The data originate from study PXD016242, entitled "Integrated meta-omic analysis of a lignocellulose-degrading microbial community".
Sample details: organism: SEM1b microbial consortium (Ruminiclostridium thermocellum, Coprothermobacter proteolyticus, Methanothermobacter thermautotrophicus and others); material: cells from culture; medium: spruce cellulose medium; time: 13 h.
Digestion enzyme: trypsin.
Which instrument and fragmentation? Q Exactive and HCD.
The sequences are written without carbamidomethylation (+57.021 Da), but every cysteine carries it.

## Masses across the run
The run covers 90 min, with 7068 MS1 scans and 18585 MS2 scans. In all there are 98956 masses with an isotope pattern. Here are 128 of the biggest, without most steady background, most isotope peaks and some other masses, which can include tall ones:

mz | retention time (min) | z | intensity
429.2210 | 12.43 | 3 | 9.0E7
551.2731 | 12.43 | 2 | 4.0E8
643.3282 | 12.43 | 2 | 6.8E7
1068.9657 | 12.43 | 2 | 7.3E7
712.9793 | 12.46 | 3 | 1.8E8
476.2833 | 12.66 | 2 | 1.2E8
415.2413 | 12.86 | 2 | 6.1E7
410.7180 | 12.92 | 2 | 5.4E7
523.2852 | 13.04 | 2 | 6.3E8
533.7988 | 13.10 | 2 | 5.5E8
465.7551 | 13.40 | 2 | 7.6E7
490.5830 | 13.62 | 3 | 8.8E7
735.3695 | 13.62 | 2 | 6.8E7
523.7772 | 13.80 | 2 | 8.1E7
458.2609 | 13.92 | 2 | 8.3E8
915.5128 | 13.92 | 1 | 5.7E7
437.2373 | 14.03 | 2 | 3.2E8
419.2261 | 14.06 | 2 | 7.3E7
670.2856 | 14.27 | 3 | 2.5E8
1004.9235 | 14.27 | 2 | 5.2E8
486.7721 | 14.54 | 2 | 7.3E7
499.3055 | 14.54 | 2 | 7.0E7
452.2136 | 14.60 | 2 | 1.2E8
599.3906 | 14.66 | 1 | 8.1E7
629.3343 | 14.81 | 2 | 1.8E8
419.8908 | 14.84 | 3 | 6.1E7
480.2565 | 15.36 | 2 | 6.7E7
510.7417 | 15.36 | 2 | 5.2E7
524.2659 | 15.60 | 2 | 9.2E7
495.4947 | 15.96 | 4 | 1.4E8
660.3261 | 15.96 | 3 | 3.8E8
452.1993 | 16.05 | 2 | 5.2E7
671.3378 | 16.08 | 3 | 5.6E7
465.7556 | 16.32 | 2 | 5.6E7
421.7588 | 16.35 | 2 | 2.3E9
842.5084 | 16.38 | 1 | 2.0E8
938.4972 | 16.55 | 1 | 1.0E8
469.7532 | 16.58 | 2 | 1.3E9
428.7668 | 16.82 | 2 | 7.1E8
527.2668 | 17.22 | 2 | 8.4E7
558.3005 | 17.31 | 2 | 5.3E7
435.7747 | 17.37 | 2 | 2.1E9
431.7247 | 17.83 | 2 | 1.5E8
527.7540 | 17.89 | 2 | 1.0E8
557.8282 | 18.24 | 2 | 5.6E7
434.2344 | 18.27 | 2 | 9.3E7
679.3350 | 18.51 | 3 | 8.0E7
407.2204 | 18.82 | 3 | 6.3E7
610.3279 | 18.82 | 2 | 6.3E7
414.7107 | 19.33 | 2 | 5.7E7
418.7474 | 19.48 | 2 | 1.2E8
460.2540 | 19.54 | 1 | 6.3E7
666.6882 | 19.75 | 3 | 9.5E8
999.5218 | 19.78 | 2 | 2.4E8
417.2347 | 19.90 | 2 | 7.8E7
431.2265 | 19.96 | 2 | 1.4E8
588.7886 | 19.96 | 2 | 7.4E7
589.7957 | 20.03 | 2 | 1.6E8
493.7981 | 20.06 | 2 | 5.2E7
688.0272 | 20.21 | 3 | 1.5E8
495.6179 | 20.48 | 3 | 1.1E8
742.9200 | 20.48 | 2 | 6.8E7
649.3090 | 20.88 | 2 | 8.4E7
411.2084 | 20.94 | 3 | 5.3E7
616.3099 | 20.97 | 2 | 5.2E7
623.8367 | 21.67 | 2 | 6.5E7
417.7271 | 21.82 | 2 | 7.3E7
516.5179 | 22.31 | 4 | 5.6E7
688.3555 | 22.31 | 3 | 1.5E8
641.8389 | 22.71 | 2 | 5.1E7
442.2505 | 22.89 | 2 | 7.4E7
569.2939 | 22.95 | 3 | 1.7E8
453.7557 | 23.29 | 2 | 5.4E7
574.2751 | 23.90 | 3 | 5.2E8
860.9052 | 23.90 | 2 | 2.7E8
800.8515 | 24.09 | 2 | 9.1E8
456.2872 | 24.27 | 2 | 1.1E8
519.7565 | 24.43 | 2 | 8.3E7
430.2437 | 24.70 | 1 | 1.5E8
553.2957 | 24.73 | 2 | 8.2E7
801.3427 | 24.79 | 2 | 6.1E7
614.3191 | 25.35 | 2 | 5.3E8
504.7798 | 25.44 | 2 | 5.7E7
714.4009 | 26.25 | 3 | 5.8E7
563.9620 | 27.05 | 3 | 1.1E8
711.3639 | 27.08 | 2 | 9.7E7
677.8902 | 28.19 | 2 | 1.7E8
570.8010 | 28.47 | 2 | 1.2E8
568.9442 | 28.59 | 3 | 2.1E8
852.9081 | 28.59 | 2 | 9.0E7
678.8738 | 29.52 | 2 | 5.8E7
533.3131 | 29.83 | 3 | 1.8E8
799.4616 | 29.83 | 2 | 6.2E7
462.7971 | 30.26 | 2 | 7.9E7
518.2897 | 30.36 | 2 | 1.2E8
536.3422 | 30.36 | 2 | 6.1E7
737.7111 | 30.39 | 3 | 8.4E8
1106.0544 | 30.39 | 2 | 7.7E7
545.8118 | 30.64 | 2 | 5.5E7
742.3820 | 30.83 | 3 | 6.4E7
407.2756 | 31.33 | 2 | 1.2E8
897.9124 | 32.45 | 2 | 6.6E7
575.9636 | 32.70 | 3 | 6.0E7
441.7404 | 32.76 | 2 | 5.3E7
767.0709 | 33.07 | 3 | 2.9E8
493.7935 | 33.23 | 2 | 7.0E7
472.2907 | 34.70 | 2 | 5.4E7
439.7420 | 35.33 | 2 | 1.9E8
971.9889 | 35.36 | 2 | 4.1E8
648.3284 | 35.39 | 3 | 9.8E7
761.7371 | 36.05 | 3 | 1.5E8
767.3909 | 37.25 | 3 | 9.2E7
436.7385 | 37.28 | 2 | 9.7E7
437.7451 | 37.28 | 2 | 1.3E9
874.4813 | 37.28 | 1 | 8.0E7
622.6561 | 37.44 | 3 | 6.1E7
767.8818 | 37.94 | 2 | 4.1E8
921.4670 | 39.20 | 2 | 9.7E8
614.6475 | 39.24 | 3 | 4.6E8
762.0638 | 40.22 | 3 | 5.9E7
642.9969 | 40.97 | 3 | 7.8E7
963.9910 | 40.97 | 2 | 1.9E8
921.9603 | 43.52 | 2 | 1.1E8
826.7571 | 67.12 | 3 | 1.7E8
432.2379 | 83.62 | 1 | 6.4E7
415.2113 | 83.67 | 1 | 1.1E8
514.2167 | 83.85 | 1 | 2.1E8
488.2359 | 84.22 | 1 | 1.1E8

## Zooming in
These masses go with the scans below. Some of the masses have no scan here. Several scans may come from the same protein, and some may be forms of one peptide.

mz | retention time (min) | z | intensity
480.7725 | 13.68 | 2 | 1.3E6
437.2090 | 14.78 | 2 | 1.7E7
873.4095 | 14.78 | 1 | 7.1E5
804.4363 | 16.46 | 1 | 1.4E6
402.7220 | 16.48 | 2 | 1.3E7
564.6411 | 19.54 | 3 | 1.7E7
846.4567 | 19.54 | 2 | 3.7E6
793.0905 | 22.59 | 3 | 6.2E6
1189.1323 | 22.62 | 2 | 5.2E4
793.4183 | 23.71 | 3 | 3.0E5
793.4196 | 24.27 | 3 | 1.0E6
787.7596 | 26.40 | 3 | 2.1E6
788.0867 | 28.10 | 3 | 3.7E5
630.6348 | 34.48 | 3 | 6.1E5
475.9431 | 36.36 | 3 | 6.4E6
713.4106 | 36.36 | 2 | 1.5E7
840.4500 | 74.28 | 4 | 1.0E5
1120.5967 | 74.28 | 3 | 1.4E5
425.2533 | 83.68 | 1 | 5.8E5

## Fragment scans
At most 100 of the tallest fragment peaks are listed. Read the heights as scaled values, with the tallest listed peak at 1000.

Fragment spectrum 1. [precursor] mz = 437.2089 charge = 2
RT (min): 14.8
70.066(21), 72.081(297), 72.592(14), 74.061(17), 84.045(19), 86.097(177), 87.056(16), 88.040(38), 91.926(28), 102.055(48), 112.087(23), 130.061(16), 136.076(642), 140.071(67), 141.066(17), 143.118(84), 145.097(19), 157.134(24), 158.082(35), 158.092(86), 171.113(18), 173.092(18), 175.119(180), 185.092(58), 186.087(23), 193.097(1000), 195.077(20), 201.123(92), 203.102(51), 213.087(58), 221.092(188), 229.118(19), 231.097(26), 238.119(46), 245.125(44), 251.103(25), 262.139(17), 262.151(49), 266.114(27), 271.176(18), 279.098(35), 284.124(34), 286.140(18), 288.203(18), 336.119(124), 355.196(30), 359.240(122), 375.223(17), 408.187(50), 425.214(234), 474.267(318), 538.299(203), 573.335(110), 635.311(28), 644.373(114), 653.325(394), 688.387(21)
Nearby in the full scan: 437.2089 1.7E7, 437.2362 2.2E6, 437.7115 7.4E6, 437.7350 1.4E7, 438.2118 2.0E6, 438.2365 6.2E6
Ions assigned:
- y1, 175.119
- y2, 262.151
- y3, 425.214
- y4, 538.299
- y5, 653.325
- b2, 221.092
- b3, 336.119
- y1-NH3, 158.092
- y2-NH3, 245.125
- y3-NH3, 408.187
- y5-H2O, 635.311
- a2, 193.097
- internal-DI-CO, 201.123
- internal-DI, 229.118
- internal-YS, 251.103
- internal-YD, 279.098
- L/I immonium, 86.097
- D immonium, 88.040
- R-NH3 immonium, 112.087
- Y immonium, 136.076
Call: GYDIYSR [highly likely]
Protein: ATP-dependent Clp protease proteolytic subunit (clpP, B5Y8Q6, Coprothermobacter proteolyticus)

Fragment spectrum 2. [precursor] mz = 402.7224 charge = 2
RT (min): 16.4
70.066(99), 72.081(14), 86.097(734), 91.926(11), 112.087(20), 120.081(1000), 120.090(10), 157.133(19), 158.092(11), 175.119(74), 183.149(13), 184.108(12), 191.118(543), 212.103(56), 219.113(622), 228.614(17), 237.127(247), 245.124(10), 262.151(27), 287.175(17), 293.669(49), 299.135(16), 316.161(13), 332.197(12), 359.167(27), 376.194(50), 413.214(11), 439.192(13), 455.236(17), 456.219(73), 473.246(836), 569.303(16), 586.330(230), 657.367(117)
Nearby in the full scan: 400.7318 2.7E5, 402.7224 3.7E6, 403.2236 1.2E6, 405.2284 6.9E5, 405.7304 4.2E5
Ions assigned:
- y1, 175.119
- y2, 262.151
- y3, 376.194
- y4, 473.246
- y4++, 237.127
- y5, 586.330
- y5++, 293.669
- y6, 657.367
- b2, 219.113
- b3, 332.197
- y1-NH3, 158.092
- y2-NH3, 245.124
- y3-NH3, 359.167
- y4-H2O, 455.236
- y4-NH3, 456.219
- y4-NH3++, 228.614
- y5-NH3, 569.303
- a2, 191.118
- internal-PN-CO, 184.108
- internal-PN, 212.103
- internal-PNS, 299.135
- P immonium, 70.066
- L/I immonium, 86.097
- R-NH3 immonium, 112.087
- F immonium, 120.081
Call: FALPNSR [almost certain]
Protein: ATP-dependent Clp protease proteolytic subunit (clpP, B5Y8Q6, Coprothermobacter proteolyticus)

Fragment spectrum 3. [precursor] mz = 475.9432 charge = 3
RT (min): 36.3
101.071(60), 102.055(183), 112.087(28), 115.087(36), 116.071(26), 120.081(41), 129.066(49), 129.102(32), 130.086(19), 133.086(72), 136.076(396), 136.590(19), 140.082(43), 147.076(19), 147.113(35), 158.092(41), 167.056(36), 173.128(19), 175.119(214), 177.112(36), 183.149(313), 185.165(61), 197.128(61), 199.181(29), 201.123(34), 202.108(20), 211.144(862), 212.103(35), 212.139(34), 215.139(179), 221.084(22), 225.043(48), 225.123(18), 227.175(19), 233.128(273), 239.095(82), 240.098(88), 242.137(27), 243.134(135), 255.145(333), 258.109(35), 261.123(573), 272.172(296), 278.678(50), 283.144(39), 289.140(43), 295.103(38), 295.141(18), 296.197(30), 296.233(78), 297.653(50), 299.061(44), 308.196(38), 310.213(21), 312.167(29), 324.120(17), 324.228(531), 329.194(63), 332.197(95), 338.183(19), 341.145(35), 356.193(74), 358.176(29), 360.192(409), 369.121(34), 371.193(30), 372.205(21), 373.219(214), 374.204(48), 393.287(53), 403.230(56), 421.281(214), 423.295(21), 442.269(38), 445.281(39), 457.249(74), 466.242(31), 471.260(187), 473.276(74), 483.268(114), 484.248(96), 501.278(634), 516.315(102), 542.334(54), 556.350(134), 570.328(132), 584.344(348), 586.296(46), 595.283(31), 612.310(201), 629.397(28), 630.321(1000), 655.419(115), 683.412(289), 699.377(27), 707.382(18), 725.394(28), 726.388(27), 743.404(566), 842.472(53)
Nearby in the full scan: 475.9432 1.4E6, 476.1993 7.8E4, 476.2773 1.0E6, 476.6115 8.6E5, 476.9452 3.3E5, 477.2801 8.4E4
Ions assigned:
- y1, 175.119
- y2, 272.172
- y2++, 136.590
- y3, 373.219
- y4, 501.278
- y5, 630.321
- y6, 743.404
- y6++, 372.205
- y7, 842.472
- b2, 211.144
- b3, 324.228
- b4, 421.281
- b5, 584.344
- b6, 683.412
- y1-NH3, 158.092
- y2-NH3, 255.145
- y3-NH3, 356.193
- y4-H2O, 483.268
- y4-NH3, 484.248
- y4-H2O++, 242.137
- y5-H2O, 612.310
- y6-H2O, 725.394
- a2, 183.149
- a3, 296.233
- a4, 393.287
- a5, 556.350
- a6, 655.419
- internal-LI-CO, 199.181
- internal-IE-CO, 215.139
- internal-IE-H2O, 225.123
- internal-LI, 227.175
- internal-PY-CO, 233.128
- internal-EQ-H2O, 240.098
- internal-IE, 243.134
- internal-EQ, 258.109
- internal-PY, 261.123
- internal-PYV, 360.192
- internal-IEQ, 371.193
- internal-IPY, 374.204
- internal-IPYV, 473.276
- Q immonium, 101.071
- E immonium, 102.055
- R-NH3 immonium, 112.087
- Y immonium, 136.076
Call: PLIPYVIEQTPR [almost certain]
Protein: ATP-dependent Clp protease proteolytic subunit (clpP, B5Y8Q6, Coprothermobacter proteolyticus)

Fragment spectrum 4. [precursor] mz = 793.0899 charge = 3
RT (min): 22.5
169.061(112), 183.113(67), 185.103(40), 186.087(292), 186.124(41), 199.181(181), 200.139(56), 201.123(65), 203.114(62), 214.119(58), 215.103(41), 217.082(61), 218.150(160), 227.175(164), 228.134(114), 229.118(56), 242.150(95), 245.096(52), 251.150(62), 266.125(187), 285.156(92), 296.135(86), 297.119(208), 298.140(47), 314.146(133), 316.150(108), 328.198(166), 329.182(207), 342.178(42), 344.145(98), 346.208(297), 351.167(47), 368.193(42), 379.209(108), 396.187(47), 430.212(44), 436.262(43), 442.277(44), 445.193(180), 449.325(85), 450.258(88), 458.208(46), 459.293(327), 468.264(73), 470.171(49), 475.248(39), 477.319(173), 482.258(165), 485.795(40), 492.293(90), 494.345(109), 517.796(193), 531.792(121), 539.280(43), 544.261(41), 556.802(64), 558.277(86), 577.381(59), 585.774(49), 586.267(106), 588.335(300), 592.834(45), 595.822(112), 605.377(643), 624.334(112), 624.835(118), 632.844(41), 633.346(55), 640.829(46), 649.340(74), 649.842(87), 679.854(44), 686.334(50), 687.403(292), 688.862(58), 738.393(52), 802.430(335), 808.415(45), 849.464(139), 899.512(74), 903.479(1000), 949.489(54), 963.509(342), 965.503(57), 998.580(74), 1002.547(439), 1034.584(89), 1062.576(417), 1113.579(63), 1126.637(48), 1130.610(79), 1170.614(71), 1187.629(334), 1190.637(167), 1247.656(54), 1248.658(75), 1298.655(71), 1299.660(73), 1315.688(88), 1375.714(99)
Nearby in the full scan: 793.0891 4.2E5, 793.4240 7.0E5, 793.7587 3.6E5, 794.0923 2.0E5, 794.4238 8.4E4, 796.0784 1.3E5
Ions assigned:
- y2, 218.150
- y3, 346.208
- y4, 459.293
- y5, 588.335
- y6, 687.403
- y7, 802.430
- y8, 903.479
- y9, 1002.547
- y10, 1130.610
- y11, 1187.629
- y12, 1315.688
- b2, 227.175
- b4, 477.319
- b5, 605.377
- b7, 849.464
- b9, 963.509
- b9++, 482.258
- b10, 1062.576
- b10++, 531.792
- b11, 1190.637
- b11++, 595.822
- b12, 1247.656
- b12++, 624.334
- b13, 1375.714
- y2-H2O, 200.139
- y2-NH3, 201.123
- y3-H2O, 328.198
- y3-NH3, 329.182
- y10-NH3, 1113.579
- y10-H2O++, 556.802
- y12-NH3, 1298.655
- y12-H2O++, 649.340
- b9-CH4SO, 899.512
- b10-CH4SO, 998.580
- b11-CH4SO, 1126.637
- b13-NH3++, 679.854
- a2, 199.181
- a4, 449.325
- a5, 577.381
- a10, 1034.584
- internal-QG, 186.087
- internal-GGV, 214.119
- internal-DV, 215.103
- internal-TD, 217.082
- internal-VQ, 228.134
- internal-VE, 229.118
- internal-IQ, 242.150
- internal-PM[Oxidation], 245.096
- internal-LH, 251.150
- internal-HQ, 266.125
- internal-GVQ, 285.156
- internal-VTD-H2O, 298.140
- internal-QGQ, 314.146
- internal-VTD, 316.150
- internal-GGVQ, 342.178
- internal-DVE, 344.145
- internal-LHQ, 379.209
- internal-TDVE, 445.193
- internal-PM[Oxidation]GGV, 458.208
- internal-LLHQ, 492.293
- internal-PM[Oxidation]GGVQ, 586.267
- b12++ M+1, 624.835
- y12-H2O++ M+1, 649.842
- b12 M+1, 1248.658
- y12-NH3 M+1, 1299.660
Call: ILLHQPM[Oxidation]GGVQGQVTDVEIQAK [almost certain]
Protein: ATP-dependent Clp protease proteolytic subunit (clpP, B5Y8Q6, Coprothermobacter proteolyticus)

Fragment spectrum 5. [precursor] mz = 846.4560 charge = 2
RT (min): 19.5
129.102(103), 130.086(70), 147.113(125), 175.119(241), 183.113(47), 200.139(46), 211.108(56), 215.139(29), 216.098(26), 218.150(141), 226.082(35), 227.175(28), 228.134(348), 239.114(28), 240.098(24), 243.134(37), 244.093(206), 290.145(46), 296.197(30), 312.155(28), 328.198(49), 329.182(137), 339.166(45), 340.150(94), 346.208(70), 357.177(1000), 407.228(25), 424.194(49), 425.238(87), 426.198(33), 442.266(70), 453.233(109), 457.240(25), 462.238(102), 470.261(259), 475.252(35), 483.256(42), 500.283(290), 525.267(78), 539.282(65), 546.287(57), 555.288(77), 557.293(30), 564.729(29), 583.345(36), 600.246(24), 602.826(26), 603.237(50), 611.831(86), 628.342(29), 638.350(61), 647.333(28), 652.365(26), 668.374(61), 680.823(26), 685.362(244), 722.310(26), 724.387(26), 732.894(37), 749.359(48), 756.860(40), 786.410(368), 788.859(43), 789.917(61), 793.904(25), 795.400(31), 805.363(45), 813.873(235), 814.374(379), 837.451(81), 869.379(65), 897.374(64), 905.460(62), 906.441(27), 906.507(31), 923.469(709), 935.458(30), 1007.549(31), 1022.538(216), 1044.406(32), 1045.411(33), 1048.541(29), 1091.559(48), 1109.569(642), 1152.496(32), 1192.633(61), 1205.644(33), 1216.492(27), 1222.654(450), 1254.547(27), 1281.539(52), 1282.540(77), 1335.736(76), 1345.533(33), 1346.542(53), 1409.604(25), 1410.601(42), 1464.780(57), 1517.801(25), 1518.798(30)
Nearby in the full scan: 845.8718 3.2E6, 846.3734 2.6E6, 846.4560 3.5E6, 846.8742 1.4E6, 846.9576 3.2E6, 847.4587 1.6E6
Ions assigned:
- y1, 175.119
- y2, 290.145
- y4, 500.283
- y5, 628.342
- y6, 685.362
- y7, 786.410
- y8, 923.469
- y8++, 462.238
- y9, 1022.538
- y10, 1109.569
- y10++, 555.288
- y11, 1222.654
- y11++, 611.831
- y12, 1335.736
- y12++, 668.374
- y13, 1464.780
- y13++, 732.894
- y14++, 789.917
- b2, 228.134
- b3, 357.177
- b4, 470.261
- b5, 583.345
- b8, 906.507
- b9, 1007.549
- b11, 1192.633
- b14, 1517.801
- y4-NH3, 483.256
- y8-H2O, 905.460
- y8-NH3, 906.441
- y10-H2O, 1091.559
- y10-H2O++, 546.287
- y11-H2O++, 602.826
- y13-NH3++, 724.387
- b2-NH3, 211.108
- b3-H2O, 339.166
- b3-NH3, 340.150
- b4-NH3, 453.233
- b6-H2O, 652.365
- a2, 200.139
- a3, 329.182
- a4, 442.266
- parent-H2O++, 837.451
- internal-EI-CO, 215.139
- internal-NE-CO, 216.098
- internal-NE-H2O, 226.082
- internal-IL, 227.175
- internal-HT, 239.114
- internal-EI, 243.134
- internal-NE, 244.093
- internal-HTGQ, 424.194
- b14 M+1, 1518.798
Call: INEILSVHTGQPIDR [almost certain]
Protein: ATP-dependent Clp protease proteolytic subunit (clpP, B5Y8Q6, Coprothermobacter proteolyticus)

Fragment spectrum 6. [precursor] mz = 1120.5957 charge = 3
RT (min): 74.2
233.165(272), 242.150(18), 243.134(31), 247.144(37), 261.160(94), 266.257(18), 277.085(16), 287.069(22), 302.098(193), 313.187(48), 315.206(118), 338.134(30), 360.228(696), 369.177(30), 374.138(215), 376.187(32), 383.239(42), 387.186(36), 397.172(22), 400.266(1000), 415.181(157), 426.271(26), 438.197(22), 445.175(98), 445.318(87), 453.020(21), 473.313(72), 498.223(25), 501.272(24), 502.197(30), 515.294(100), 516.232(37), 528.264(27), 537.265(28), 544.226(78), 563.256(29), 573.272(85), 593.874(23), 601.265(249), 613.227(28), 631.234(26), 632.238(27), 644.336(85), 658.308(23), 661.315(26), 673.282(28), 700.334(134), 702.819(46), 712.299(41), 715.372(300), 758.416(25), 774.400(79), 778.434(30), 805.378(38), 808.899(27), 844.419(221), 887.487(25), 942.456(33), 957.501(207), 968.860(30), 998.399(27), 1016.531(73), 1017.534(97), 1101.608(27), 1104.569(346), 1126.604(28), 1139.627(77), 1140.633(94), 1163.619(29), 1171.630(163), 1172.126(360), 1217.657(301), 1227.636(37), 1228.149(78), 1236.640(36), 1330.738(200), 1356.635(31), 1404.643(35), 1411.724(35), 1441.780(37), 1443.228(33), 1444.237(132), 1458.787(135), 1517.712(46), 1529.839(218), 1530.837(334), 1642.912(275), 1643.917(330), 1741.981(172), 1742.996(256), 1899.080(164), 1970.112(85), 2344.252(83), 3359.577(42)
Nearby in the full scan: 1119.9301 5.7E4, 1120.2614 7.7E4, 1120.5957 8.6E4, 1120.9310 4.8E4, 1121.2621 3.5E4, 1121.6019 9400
Ions assigned:
- y3, 400.266
- y4, 515.294
- y5, 644.336
- y6, 715.372
- y7, 844.419
- y8, 957.501
- y9, 1104.569
- y10, 1217.657
- y11, 1330.738
- y12, 1458.787
- y13, 1529.839
- y14, 1642.912
- y15, 1741.981
- y21++, 1171.630
- y26++, 1443.228
- b3, 360.228
- b4, 473.313
- b7, 774.400
- b8, 887.487
- b9, 1016.531
- b14, 1517.712
- y3-NH3, 383.239
- y12-NH3, 1441.780
- y21-CH4SO++, 1139.627
- y22-NH3++, 1227.636
- a4, 445.318
- internal-FI-CO, 233.165
- internal-QL, 242.150
- internal-EI, 243.134
- internal-VF, 247.144
- internal-FI, 261.160
- internal-EM[Oxidation], 277.085
- internal-N[Deamidated]GE, 302.098
- internal-IAQ, 313.187
- internal-PEM[Oxidation], 374.138
- internal-FIN[Deamidated], 376.187
- internal-IN[Deamidated]GE, 415.181
- internal-IAQL, 426.271
- internal-PEM[Oxidation]A, 445.175
- internal-PEM[Oxidation]AG, 502.197
- internal-PEM[Oxidation]AGV, 601.265
- b9 M+1, 1017.534
- y21++ M+1, 1172.126
- y13 M+1, 1530.837
- y14 M+1, 1643.917
- y15 M+1, 1742.996
Call: IVFIN[Deamidated]GEIEPEM[Oxidation]AGVVIAQLLFLEAEDPKR with an M+2 precursor [highly likely]
Protein: ATP-dependent Clp protease proteolytic subunit (clpP, B5Y8Q6, Coprothermobacter proteolyticus)

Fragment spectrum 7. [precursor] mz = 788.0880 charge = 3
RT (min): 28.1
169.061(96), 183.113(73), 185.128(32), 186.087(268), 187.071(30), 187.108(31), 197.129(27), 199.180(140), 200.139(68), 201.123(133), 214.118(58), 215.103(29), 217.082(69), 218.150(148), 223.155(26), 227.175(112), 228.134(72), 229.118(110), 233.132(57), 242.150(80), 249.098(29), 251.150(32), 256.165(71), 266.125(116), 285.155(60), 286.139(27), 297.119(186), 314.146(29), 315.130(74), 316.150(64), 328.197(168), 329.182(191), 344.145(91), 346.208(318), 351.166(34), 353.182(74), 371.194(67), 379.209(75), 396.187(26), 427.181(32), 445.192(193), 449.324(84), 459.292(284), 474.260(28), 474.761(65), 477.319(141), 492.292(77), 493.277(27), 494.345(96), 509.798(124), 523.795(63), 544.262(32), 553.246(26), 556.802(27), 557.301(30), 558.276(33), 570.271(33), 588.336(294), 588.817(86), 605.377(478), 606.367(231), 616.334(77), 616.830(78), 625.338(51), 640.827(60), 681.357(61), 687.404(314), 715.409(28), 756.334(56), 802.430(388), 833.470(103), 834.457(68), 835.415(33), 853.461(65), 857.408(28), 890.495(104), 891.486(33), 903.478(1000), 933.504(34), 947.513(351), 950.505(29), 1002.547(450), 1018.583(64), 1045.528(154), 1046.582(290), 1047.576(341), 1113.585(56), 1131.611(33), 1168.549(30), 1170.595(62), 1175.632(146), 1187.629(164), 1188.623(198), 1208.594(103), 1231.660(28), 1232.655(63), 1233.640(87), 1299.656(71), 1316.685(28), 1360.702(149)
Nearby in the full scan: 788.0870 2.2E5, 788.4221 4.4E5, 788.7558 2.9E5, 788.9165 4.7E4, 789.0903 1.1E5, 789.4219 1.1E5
Relative to scan 4, the neutral mass is about 15.01 Da lighter. The peaks in common include that scan's y3, y4, y5, y6, y7, y8, y9 and y11. Shifted by that mass, divided by the ion's charge: that scan's b11 to 1175.632, b12 to 1232.655, b12++ to 616.830, b13 to 1360.702.
Ions assigned:
- y2, 218.150
- y3, 346.208
- y4, 459.292
- y5, 588.336
- y6, 687.404
- y7, 802.430
- y8, 903.478
- y9, 1002.547
- y11, 1187.629
- b2, 227.175
- b4, 477.319
- b5, 605.377
- b7, 833.470
- b8, 890.495
- b9, 947.513
- b9++, 474.260
- b10, 1046.582
- b10++, 523.795
- b11, 1175.632
- b12, 1232.655
- b12++, 616.830
- b13, 1360.702
- y2-H2O, 200.139
- y2-NH3, 201.123
- y3-H2O, 328.197
- y3-NH3, 329.182
- y10-NH3, 1113.585
- y10-H2O++, 556.802
- y11-NH3, 1170.595
- a2, 199.180
- a4, 449.324
- a10, 1018.583
- internal-GQ, 186.087
- internal-Q[Deamidated]G, 187.071
- internal-DV-CO, 187.108
- internal-GGV, 214.118
- internal-DV, 215.103
- internal-TD, 217.082
- internal-LH-CO, 223.155
- internal-QV, 228.134
- internal-VQ[Deamidated], 229.118
- internal-IQ, 242.150
- internal-LH, 251.150
- internal-HQ, 266.125
- internal-GQV, 285.155
- internal-GVQ[Deamidated], 286.139
- internal-Q[Deamidated]GQ, 315.130
- internal-VTD, 316.150
- internal-DVE, 344.145
- internal-EIQ-H2O, 353.182
- internal-EIQ, 371.194
- internal-LHQ, 379.209
- internal-TDVE, 445.192
- internal-LLHQ, 492.292
- y10-H2O++ M+1, 557.301
- y11 M+1, 1188.623
Call: ILLHQPMGGVQ[Deamidated]GQVTDVEIQAK [more likely than not] / ILLHQPMGGVQGQ[Deamidated]VTDVEIQAK [less likely]
The fragments leave the site open.
Protein: ATP-dependent Clp protease proteolytic subunit (clpP, B5Y8Q6, Coprothermobacter proteolyticus)

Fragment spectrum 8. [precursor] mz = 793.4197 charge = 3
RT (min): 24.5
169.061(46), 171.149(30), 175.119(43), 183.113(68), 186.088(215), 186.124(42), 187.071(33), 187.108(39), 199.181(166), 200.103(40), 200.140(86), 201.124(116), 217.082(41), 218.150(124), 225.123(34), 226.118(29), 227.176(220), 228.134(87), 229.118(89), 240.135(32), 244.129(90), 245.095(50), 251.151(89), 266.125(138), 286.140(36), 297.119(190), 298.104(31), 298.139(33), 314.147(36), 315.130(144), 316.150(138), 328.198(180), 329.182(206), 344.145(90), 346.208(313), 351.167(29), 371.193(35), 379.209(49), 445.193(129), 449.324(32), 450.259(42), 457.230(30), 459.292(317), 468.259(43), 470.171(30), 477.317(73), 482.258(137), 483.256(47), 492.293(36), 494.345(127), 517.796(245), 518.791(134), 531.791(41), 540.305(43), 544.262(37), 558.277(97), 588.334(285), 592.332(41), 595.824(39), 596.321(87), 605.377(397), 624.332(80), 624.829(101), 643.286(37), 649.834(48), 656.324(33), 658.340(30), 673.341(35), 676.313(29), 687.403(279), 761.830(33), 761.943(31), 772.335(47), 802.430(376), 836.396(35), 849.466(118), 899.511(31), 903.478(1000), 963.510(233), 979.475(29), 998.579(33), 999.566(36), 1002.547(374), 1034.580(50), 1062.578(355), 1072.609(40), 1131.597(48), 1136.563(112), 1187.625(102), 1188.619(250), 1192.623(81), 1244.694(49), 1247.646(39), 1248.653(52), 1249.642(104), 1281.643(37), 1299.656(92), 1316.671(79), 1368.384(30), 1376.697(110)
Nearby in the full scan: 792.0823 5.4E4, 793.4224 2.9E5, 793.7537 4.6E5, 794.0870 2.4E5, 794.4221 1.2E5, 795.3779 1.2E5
Relative to scan 4, this peptide measures about 0.99 Da heavier. Recurring here: scan 4's y2, y3, y4, y5, y6, y7, y8 and y9. Shifted by that mass: scan 4's b13 to 1376.697, y10 to 1131.597, y11 to 1188.619, y12 to 1316.671.
Ions assigned:
- y2, 218.150
- y3, 346.208
- y4, 459.292
- y5, 588.334
- y6, 687.403
- y7, 802.430
- y8, 903.478
- y9, 1002.547
- y10, 1131.597
- y11, 1188.619
- y12, 1316.671
- b2, 227.176
- b4, 477.317
- b5, 605.377
- b7, 849.466
- b9, 963.510
- b9++, 482.258
- b10, 1062.578
- b10++, 531.791
- b11++, 595.824
- b12, 1247.646
- b12++, 624.332
- b13, 1376.697
- y2-H2O, 200.140
- y2-NH3, 201.124
- y3-H2O, 328.198
- y3-NH3, 329.182
- y12-H2O++, 649.834
- b9-CH4SO, 899.511
- b10-CH4SO, 998.579
- a2, 199.181
- a4, 449.324
- a10, 1034.580
- internal-QG, 186.088
- internal-GQ[Deamidated], 187.071
- internal-QA, 200.103
- internal-TD, 217.082
- internal-QP, 226.118
- internal-VQ, 228.134
- internal-Q[Deamidated]V, 229.118
- internal-PM[Oxidation], 245.095
- internal-LH, 251.151
- internal-HQ, 266.125
- internal-GQ[Deamidated]V, 286.140
- internal-VTD-H2O, 298.139
- internal-QGQ[Deamidated], 315.130
- internal-VTD, 316.150
- internal-DVE, 344.145
- internal-EIQ, 371.193
- internal-LHQ, 379.209
- internal-Q[Deamidated]VTD, 445.193
- internal-DVEI, 457.230
- internal-LLHQ, 492.293
- b12++ M+1, 624.829
- b12 M+1, 1248.653
Call: ILLHQPM[Oxidation]GGVQGQ[Deamidated]VTDVEIQAK [highly likely]
Protein: ATP-dependent Clp protease proteolytic subunit (clpP, B5Y8Q6, Coprothermobacter proteolyticus)

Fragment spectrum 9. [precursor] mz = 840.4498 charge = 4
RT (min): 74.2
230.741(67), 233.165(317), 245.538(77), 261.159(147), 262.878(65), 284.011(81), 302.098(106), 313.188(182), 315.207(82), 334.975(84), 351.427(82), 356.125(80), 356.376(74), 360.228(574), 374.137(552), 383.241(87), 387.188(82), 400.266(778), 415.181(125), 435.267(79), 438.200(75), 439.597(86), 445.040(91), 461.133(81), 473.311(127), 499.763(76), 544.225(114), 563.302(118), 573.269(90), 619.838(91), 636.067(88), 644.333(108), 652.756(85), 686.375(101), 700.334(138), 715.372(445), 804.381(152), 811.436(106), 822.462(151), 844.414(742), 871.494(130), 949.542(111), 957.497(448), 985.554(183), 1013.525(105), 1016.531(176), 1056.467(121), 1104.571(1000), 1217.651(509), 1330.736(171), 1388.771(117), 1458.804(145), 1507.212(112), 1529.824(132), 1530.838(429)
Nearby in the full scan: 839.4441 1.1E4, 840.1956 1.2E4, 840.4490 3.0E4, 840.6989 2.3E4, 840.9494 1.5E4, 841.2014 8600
Ions assigned:
- y3, 400.266
- y5, 644.333
- y6, 715.372
- y7, 844.414
- y8, 957.497
- y9, 1104.571
- y10, 1217.651
- y11, 1330.736
- y12, 1458.804
- y13, 1529.824
- y15++, 871.494
- y17++, 949.542
- b3, 360.228
- b4, 473.311
- b9, 1016.531
- y3-NH3, 383.241
- internal-FI-CO, 233.165
- internal-FI, 261.159
- internal-N[Deamidated]GE, 302.098
- internal-IAQ, 313.188
- internal-PEM[Oxidation]-H2O, 356.125
- internal-PEM[Oxidation], 374.137
- internal-IN[Deamidated]GE, 415.181
- y13 M+1, 1530.838
Call: IVFIN[Deamidated]GEIEPEM[Oxidation]AGVVIAQLLFLEAEDPKR with an M+1 precursor [highly likely]
Protein: ATP-dependent Clp protease proteolytic subunit (clpP, B5Y8Q6, Coprothermobacter proteolyticus)

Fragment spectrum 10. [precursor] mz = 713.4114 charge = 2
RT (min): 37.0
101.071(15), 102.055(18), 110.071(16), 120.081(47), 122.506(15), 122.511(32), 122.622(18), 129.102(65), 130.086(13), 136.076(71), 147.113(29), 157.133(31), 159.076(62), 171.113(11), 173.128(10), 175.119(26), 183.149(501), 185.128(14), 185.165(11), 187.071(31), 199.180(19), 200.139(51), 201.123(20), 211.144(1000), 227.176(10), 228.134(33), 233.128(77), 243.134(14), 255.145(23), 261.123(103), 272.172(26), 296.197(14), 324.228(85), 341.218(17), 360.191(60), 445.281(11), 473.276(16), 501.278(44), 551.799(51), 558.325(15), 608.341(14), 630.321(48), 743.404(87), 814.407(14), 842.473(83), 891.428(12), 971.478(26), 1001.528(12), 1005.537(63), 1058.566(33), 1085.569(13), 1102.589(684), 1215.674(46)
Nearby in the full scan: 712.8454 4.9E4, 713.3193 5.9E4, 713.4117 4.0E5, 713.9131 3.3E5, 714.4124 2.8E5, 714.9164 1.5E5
The same neutral mass as scan 3, at another charge. Recurring here: scan 3's b2, b3, y1, y2, y4, y5, y6 and y7.
Ions assigned:
- y1, 175.119
- y2, 272.172
- y4, 501.278
- y5, 630.321
- y6, 743.404
- y7, 842.473
- y8, 1005.537
- y9, 1102.589
- y9++, 551.799
- y10, 1215.674
- y10++, 608.341
- b2, 211.144
- b3, 324.228
- y2-NH3, 255.145
- y9-NH3, 1085.569
- a2, 183.149
- internal-LI-CO, 199.180
- internal-LI, 227.176
- internal-PY-CO, 233.128
- internal-IE, 243.134
- internal-PY, 261.123
- internal-PYV, 360.191
- internal-IPYV, 473.276
- Q immonium, 101.071
- E immonium, 102.055
- Y immonium, 136.076
Call: PLIPYVIEQTPR [almost certain]
Protein: ATP-dependent Clp protease proteolytic subunit (clpP, B5Y8Q6, Coprothermobacter proteolyticus)

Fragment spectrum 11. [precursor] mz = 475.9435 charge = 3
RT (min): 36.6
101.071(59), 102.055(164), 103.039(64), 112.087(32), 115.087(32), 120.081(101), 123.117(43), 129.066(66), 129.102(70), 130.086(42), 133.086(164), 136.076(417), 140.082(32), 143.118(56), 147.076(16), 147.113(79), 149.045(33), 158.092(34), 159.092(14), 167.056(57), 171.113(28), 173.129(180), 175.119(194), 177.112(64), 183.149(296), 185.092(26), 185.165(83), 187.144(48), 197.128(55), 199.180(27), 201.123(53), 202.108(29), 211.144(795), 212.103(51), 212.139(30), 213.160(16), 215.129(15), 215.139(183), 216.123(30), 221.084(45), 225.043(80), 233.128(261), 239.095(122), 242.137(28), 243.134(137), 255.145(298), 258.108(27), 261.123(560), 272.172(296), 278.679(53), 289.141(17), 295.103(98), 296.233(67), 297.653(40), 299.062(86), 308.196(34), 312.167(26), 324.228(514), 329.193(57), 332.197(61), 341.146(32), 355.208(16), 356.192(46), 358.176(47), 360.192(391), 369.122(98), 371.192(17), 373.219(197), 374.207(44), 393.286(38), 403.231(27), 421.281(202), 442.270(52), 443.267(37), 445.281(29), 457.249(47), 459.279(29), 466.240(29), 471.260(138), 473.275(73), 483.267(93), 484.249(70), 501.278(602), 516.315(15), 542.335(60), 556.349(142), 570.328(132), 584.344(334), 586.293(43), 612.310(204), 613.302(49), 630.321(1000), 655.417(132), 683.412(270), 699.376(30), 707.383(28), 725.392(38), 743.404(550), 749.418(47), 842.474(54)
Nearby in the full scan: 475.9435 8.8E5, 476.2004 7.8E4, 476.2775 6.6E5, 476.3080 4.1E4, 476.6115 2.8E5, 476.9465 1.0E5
The same neutral mass as scan 10, in a different charge state and at about the same time. Shared peaks include scan 10's b2, b3, y1, y2, y4, y5, y6 and y7.
Ions assigned:
- y1, 175.119
- y2, 272.172
- y3, 373.219
- y4, 501.278
- y5, 630.321
- y6, 743.404
- y7, 842.474
- b2, 211.144
- b3, 324.228
- b4, 421.281
- b5, 584.344
- b6, 683.412
- y1-NH3, 158.092
- y2-NH3, 255.145
- y3-H2O, 355.208
- y3-NH3, 356.192
- y4-H2O, 483.267
- y4-NH3, 484.249
- y4-H2O++, 242.137
- y5-H2O, 612.310
- y6-H2O, 725.392
- a2, 183.149
- a3, 296.233
- a4, 393.286
- a5, 556.349
- a6, 655.417
- internal-VI-CO, 185.165
- internal-VI, 213.160
- internal-IE-CO, 215.139
- internal-PY-CO, 233.128
- internal-IE, 243.134
- internal-EQ, 258.108
- internal-PY, 261.123
- internal-PYV, 360.192
- internal-IEQ, 371.192
- internal-IPY, 374.207
- internal-IPYV, 473.275
- Q immonium, 101.071
- E immonium, 102.055
- R-NH3 immonium, 112.087
- Y immonium, 136.076
Call: PLIPYVIEQTPR [almost certain]
Protein: ATP-dependent Clp protease proteolytic subunit (clpP, B5Y8Q6, Coprothermobacter proteolyticus)

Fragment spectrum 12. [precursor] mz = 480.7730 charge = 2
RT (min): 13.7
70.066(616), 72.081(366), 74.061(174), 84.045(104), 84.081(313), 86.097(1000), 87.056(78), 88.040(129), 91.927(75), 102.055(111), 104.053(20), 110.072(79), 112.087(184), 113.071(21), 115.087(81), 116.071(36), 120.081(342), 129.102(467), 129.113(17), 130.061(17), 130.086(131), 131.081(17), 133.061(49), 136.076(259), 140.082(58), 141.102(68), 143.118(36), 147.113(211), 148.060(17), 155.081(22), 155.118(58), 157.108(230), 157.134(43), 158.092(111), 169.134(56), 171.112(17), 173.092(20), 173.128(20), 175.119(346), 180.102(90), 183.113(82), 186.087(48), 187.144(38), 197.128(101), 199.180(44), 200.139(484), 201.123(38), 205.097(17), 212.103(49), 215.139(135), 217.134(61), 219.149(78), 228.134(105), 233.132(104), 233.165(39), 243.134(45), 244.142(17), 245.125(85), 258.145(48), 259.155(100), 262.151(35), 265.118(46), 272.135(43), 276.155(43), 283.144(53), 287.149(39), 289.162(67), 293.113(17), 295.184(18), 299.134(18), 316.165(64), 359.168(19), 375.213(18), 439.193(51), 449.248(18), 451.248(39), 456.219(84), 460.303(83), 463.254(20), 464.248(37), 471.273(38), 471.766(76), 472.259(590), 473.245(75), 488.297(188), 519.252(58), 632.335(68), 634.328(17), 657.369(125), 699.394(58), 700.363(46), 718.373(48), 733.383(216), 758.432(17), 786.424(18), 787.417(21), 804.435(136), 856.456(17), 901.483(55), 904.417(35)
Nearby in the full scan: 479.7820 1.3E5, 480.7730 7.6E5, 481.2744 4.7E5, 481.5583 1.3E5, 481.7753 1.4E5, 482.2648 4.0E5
Compared with scan 2, this peptide measures about 156.10 Da heavier. Recurring here: that scan's y1, y2, y4 and y6. Shifted by that mass: scan 2's b2 to 375.213 (b3 here), b3 to 488.297 (b4 here).
Ions assigned:
- y1, 175.119
- y2, 262.151
- y4, 473.245
- y6, 657.369
- y7, 804.435
- b3, 375.213
- b4, 488.297
- b6, 699.394
- b7, 786.424
- y1-H2O, 157.108
- y1-NH3, 158.092
- y2-H2O, 244.142
- y2-NH3, 245.125
- y3-NH3, 359.168
- y4-NH3, 456.219
- b2-NH3, 287.149
- b4-NH3, 471.273
- a1, 129.113
- a4, 460.303
- a7, 758.432
- parent-H2O++, 471.766
- parent-NH3++, 472.259
- internal-PNS, 299.134
- P immonium, 70.066
- L/I immonium, 86.097
- N immonium, 87.056
- R-NH3 immonium, 112.087
- F immonium, 120.081
Call: RFALPNSR [almost certain]
Protein: ATP-dependent Clp protease proteolytic subunit (clpP, B5Y8Q6, Coprothermobacter proteolyticus)

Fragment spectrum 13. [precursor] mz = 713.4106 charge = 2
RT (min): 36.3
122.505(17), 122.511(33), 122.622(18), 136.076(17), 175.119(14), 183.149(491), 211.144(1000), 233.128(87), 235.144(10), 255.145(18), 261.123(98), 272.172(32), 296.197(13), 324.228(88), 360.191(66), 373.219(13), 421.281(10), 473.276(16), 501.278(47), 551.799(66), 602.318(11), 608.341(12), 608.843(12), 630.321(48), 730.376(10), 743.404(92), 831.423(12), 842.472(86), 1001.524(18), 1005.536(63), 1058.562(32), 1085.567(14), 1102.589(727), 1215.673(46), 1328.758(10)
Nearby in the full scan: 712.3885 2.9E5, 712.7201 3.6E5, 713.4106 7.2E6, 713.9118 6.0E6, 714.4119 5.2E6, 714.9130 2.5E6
Same neutral mass as scan 3, at another charge and at about the same time. Shared peaks include that scan's b4, y1, y2, y3, y4, y5, y6 and y7.
Ions assigned:
- y1, 175.119
- y2, 272.172
- y3, 373.219
- y4, 501.278
- y5, 630.321
- y6, 743.404
- y7, 842.472
- y8, 1005.536
- y9, 1102.589
- y9++, 551.799
- y10, 1215.673
- y10++, 608.341
- y11, 1328.758
- b2, 211.144
- b3, 324.228
- b4, 421.281
- y2-NH3, 255.145
- y9-NH3, 1085.567
- a2, 183.149
- internal-PY-CO, 233.128
- internal-PY, 261.123
- internal-PYV, 360.191
- internal-IPYV, 473.276
- internal-PYVIE, 602.318
- internal-PYVIEQ, 730.376
- Y immonium, 136.076
- y10++ M+1, 608.843
Call: PLIPYVIEQTPR [almost certain]
Protein: ATP-dependent Clp protease proteolytic subunit (clpP, B5Y8Q6, Coprothermobacter proteolyticus)

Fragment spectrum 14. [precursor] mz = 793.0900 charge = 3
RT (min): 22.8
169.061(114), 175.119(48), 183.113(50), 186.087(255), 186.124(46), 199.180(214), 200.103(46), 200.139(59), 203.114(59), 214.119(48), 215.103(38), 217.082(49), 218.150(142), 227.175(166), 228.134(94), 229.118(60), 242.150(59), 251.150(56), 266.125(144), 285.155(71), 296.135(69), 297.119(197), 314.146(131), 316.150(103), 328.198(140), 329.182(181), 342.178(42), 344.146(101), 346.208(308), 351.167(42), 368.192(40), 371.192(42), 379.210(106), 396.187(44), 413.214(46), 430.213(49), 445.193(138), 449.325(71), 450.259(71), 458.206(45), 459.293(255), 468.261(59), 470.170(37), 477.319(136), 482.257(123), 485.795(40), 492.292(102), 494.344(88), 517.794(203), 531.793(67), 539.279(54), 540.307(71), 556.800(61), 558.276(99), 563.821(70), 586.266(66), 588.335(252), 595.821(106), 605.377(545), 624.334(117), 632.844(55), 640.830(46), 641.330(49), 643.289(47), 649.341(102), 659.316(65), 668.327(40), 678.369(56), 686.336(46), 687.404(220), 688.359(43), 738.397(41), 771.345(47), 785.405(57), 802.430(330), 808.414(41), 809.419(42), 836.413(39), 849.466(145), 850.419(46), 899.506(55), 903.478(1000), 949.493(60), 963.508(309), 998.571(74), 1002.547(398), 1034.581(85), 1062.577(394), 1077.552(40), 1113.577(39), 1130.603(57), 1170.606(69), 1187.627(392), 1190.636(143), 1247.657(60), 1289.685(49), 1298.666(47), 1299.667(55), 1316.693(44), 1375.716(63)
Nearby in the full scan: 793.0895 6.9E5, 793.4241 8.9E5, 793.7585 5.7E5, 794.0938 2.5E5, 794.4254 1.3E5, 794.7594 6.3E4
The same precursor as scan 4 and at about the same time. Shared peaks include scan 4's y4, y5, y6, y7, y8, y9, y10 and y11.
Ions assigned:
- y2, 218.150
- y3, 346.208
- y4, 459.293
- y5, 588.335
- y6, 687.404
- y7, 802.430
- y8, 903.478
- y9, 1002.547
- y10, 1130.603
- y11, 1187.627
- b2, 227.175
- b4, 477.319
- b5, 605.377
- b7, 849.466
- b9, 963.508
- b9++, 482.257
- b10, 1062.577
- b10++, 531.793
- b11, 1190.636
- b11++, 595.821
- b12, 1247.657
- b12++, 624.334
- b13, 1375.716
- b13++, 688.359
- y2-H2O, 200.139
- y3-H2O, 328.198
- y3-NH3, 329.182
- y7-NH3, 785.405
- y10-NH3, 1113.577
- y10-H2O++, 556.800
- y11-NH3, 1170.606
- y12-NH3, 1298.666
- y12-H2O++, 649.341
- b9-CH4SO, 899.506
- b10-CH4SO, 998.571
- a2, 199.180
- a4, 449.325
- a10, 1034.581
- internal-QG, 186.087
- internal-QA, 200.103
- internal-GGV, 214.119
- internal-DV, 215.103
- internal-TD, 217.082
- internal-VQ, 228.134
- internal-VE, 229.118
- internal-IQ, 242.150
- internal-LH, 251.150
- internal-HQ, 266.125
- internal-GVQ, 285.155
- internal-QGQ, 314.146
- internal-VTD, 316.150
- internal-GGVQ, 342.178
- internal-DVE, 344.146
- internal-EIQ, 371.192
- internal-LHQ, 379.210
- internal-VQGQ, 413.214
- internal-TDVE, 445.193
- internal-PM[Oxidation]GGV, 458.206
- internal-LLHQ, 492.292
- internal-PM[Oxidation]GGVQ, 586.266
- y12-NH3 M+1, 1299.667
Call: ILLHQPM[Oxidation]GGVQGQVTDVEIQAK [almost certain]
Protein: ATP-dependent Clp protease proteolytic subunit (clpP, B5Y8Q6, Coprothermobacter proteolyticus)

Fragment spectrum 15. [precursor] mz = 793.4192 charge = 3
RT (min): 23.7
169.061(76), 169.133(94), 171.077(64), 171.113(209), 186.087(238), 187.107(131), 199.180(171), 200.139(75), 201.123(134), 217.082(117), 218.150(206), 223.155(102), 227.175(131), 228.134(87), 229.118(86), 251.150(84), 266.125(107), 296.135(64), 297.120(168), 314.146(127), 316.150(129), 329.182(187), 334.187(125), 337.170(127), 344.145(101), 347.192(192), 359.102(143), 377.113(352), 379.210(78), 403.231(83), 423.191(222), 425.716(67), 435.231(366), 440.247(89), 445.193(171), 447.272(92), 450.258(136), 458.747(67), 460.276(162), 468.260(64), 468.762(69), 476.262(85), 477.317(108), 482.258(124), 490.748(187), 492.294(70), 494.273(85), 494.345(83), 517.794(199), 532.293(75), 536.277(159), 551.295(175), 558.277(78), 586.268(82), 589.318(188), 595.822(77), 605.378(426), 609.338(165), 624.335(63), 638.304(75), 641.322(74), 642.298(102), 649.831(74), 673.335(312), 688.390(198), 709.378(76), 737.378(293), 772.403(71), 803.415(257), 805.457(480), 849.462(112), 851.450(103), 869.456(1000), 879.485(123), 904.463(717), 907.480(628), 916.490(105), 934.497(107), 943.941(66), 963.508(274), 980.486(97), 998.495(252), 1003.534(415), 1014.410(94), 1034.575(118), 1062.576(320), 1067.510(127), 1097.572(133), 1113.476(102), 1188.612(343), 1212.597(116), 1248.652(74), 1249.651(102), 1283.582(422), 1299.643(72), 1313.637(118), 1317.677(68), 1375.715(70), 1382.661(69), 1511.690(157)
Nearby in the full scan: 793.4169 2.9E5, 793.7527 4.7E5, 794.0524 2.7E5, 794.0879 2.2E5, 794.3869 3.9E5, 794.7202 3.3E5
Same precursor as scan 8. A modification may sit on another residue here, which would move the fragments between the two sites. The peaks in common include that scan's b7, b9, b9++, b10, b11++, b12++, y2 and y11.
Ions assigned:
- y2, 218.150
- y3, 347.192
- y4, 460.276
- y5, 589.318
- y6, 688.390
- y7, 803.415
- y8, 904.463
- y9, 1003.534
- y11, 1188.612
- b2, 227.175
- b4, 477.317
- b5, 605.378
- b7, 849.462
- b9, 963.508
- b9++, 482.258
- b10, 1062.576
- b11++, 595.822
- b12++, 624.335
- b13, 1375.715
- y2-H2O, 200.139
- y2-NH3, 201.123
- y3-H2O, 329.182
- y12-NH3, 1299.643
- y12-H2O++, 649.831
- a2, 199.180
- a10, 1034.575
- internal-QGQ, 314.146
- internal-VTD, 316.150
- internal-DVE, 344.145
- internal-LHQ, 379.210
- internal-TDVE, 445.193
- internal-LHQP, 476.262
- internal-LLHQ, 492.294
- internal-PM[Oxidation]GGVQ, 586.268
Call: ILLHQPM[Oxidation]GGVQGQVTDVEIQ[Deamidated]AK [highly likely]
Protein: ATP-dependent Clp protease proteolytic subunit (clpP, B5Y8Q6, Coprothermobacter proteolyticus)

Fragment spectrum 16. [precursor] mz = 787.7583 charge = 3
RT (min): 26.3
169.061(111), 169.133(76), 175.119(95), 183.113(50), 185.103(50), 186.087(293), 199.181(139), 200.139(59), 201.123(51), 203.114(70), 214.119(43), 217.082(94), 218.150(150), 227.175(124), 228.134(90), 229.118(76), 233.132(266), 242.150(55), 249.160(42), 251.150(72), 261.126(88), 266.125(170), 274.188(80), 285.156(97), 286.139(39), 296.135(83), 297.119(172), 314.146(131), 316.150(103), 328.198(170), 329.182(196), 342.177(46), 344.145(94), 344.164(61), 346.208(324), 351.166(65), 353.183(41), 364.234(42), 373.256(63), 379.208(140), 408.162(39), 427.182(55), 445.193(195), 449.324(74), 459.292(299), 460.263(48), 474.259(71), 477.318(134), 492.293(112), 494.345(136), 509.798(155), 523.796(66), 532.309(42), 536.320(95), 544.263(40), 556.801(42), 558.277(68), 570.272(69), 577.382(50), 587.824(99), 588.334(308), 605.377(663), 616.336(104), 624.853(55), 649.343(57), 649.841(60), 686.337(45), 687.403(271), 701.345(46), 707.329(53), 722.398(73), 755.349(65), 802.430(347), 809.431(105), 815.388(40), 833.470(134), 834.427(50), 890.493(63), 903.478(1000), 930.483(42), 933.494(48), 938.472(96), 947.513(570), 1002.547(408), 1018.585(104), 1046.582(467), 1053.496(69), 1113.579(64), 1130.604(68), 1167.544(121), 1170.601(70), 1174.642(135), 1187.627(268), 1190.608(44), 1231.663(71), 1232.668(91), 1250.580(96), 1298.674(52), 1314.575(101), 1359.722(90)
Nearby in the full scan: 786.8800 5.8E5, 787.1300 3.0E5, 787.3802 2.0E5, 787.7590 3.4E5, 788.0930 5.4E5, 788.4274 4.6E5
Relative to scan 4, this peptide measures about 15.99 Da lighter. Recurring here: that scan's y4, y5, y6, y7, y8, y9, y10 and y11. Shifted by that mass, divided by the ion's charge: that scan's b7 to 833.470, b9 to 947.513, b9++ to 474.259, b10 to 1046.582, b10++ to 523.796.
Ions assigned:
- y2, 218.150
- y3, 346.208
- y4, 459.292
- y5, 588.334
- y6, 687.403
- y7, 802.430
- y8, 903.478
- y9, 1002.547
- y10, 1130.604
- y11, 1187.627
- b2, 227.175
- b4, 477.318
- b5, 605.377
- b7, 833.470
- b8, 890.493
- b9, 947.513
- b9++, 474.259
- b10, 1046.582
- b10++, 523.796
- b11, 1174.642
- b11++, 587.824
- b12, 1231.663
- b12++, 616.336
- b13, 1359.722
- y2-H2O, 200.139
- y2-NH3, 201.123
- y3-H2O, 328.198
- y3-NH3, 329.182
- y10-NH3, 1113.579
- y10-H2O++, 556.801
- y11-NH3, 1170.601
- y12-H2O++, 649.343
- b9-NH3, 930.483
- a2, 199.181
- a4, 449.324
- a5, 577.382
- a10, 1018.585
- internal-QG, 186.087
- internal-GGV, 214.119
- internal-TD, 217.082
- internal-VQ, 228.134
- internal-VE, 229.118
- internal-IQ, 242.150
- internal-LH, 251.150
- internal-HQ, 266.125
- internal-GVQ, 285.156
- internal-QGQ, 314.146
- internal-VTD, 316.150
- internal-GGVQ, 342.177
- internal-DVE, 344.145
- internal-LLH, 364.234
- internal-LHQ, 379.208
- internal-TDVE, 445.193
- internal-LLHQ, 492.293
- internal-PMGGVQ, 570.272
- y12-H2O++ M+1, 649.841
- b12 M+1, 1232.668
Call: ILLHQPMGGVQGQVTDVEIQAK [almost certain]
Protein: ATP-dependent Clp protease proteolytic subunit (clpP, B5Y8Q6, Coprothermobacter proteolyticus)
Probable second peptide in the scan: M[Oxidation]IM[Oxidation]NDESWYVVR (2+), giving y1 175.119, b2 261.126, y2 274.188, y3 373.256, b3 408.162, y4 536.320, y5 722.398, y6 809.431, y7 938.472, y8 1053.496, y9 1167.544, y10 1314.575

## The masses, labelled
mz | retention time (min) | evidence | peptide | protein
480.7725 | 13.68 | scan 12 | RFALPNSR | clpP
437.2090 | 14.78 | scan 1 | GYDIYSR | clpP
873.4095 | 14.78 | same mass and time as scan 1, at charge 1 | GYDIYSR | clpP
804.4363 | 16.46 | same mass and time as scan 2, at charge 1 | FALPNSR | clpP
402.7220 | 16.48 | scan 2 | FALPNSR | clpP
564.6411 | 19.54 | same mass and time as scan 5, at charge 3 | INEILSVHTGQPIDR | clpP
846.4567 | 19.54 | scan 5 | INEILSVHTGQPIDR | clpP
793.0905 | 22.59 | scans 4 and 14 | ILLHQPM[Oxidation]GGVQGQVTDVEIQAK | clpP
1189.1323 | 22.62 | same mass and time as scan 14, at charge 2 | ILLHQPM[Oxidation]GGVQGQVTDVEIQAK | clpP
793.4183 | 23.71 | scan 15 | ILLHQPM[Oxidation]GGVQGQVTDVEIQ[Deamidated]AK | clpP
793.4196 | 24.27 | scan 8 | ILLHQPM[Oxidation]GGVQGQ[Deamidated]VTDVEIQAK | clpP
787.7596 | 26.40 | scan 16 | ILLHQPMGGVQGQVTDVEIQAK | clpP
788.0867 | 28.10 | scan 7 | ILLHQPMGGVQ[Deamidated]GQVTDVEIQAK (site uncertain) | clpP
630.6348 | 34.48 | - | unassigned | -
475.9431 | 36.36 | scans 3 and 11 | PLIPYVIEQTPR | clpP
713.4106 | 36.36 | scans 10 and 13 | PLIPYVIEQTPR | clpP
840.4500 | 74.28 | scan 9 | IVFIN[Deamidated]GEIEPEM[Oxidation]AGVVIAQLLFLEAEDPKR with an M+1 precursor | clpP
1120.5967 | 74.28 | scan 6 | IVFIN[Deamidated]GEIEPEM[Oxidation]AGVVIAQLLFLEAEDPKR with an M+2 precursor | clpP
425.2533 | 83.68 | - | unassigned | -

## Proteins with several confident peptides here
- Scans 1, 2, 3, 4, 5, 6, 7, 8, 9, 10, 11, 12, 13, 14, 15 and 16: 7 peptides of ATP-dependent Clp protease proteolytic subunit (clpP, B5Y8Q6, Coprothermobacter proteolyticus). These scans cover residues 3-14, 18-24, 30-59, 113-142 and 151-165 of its 199 residues.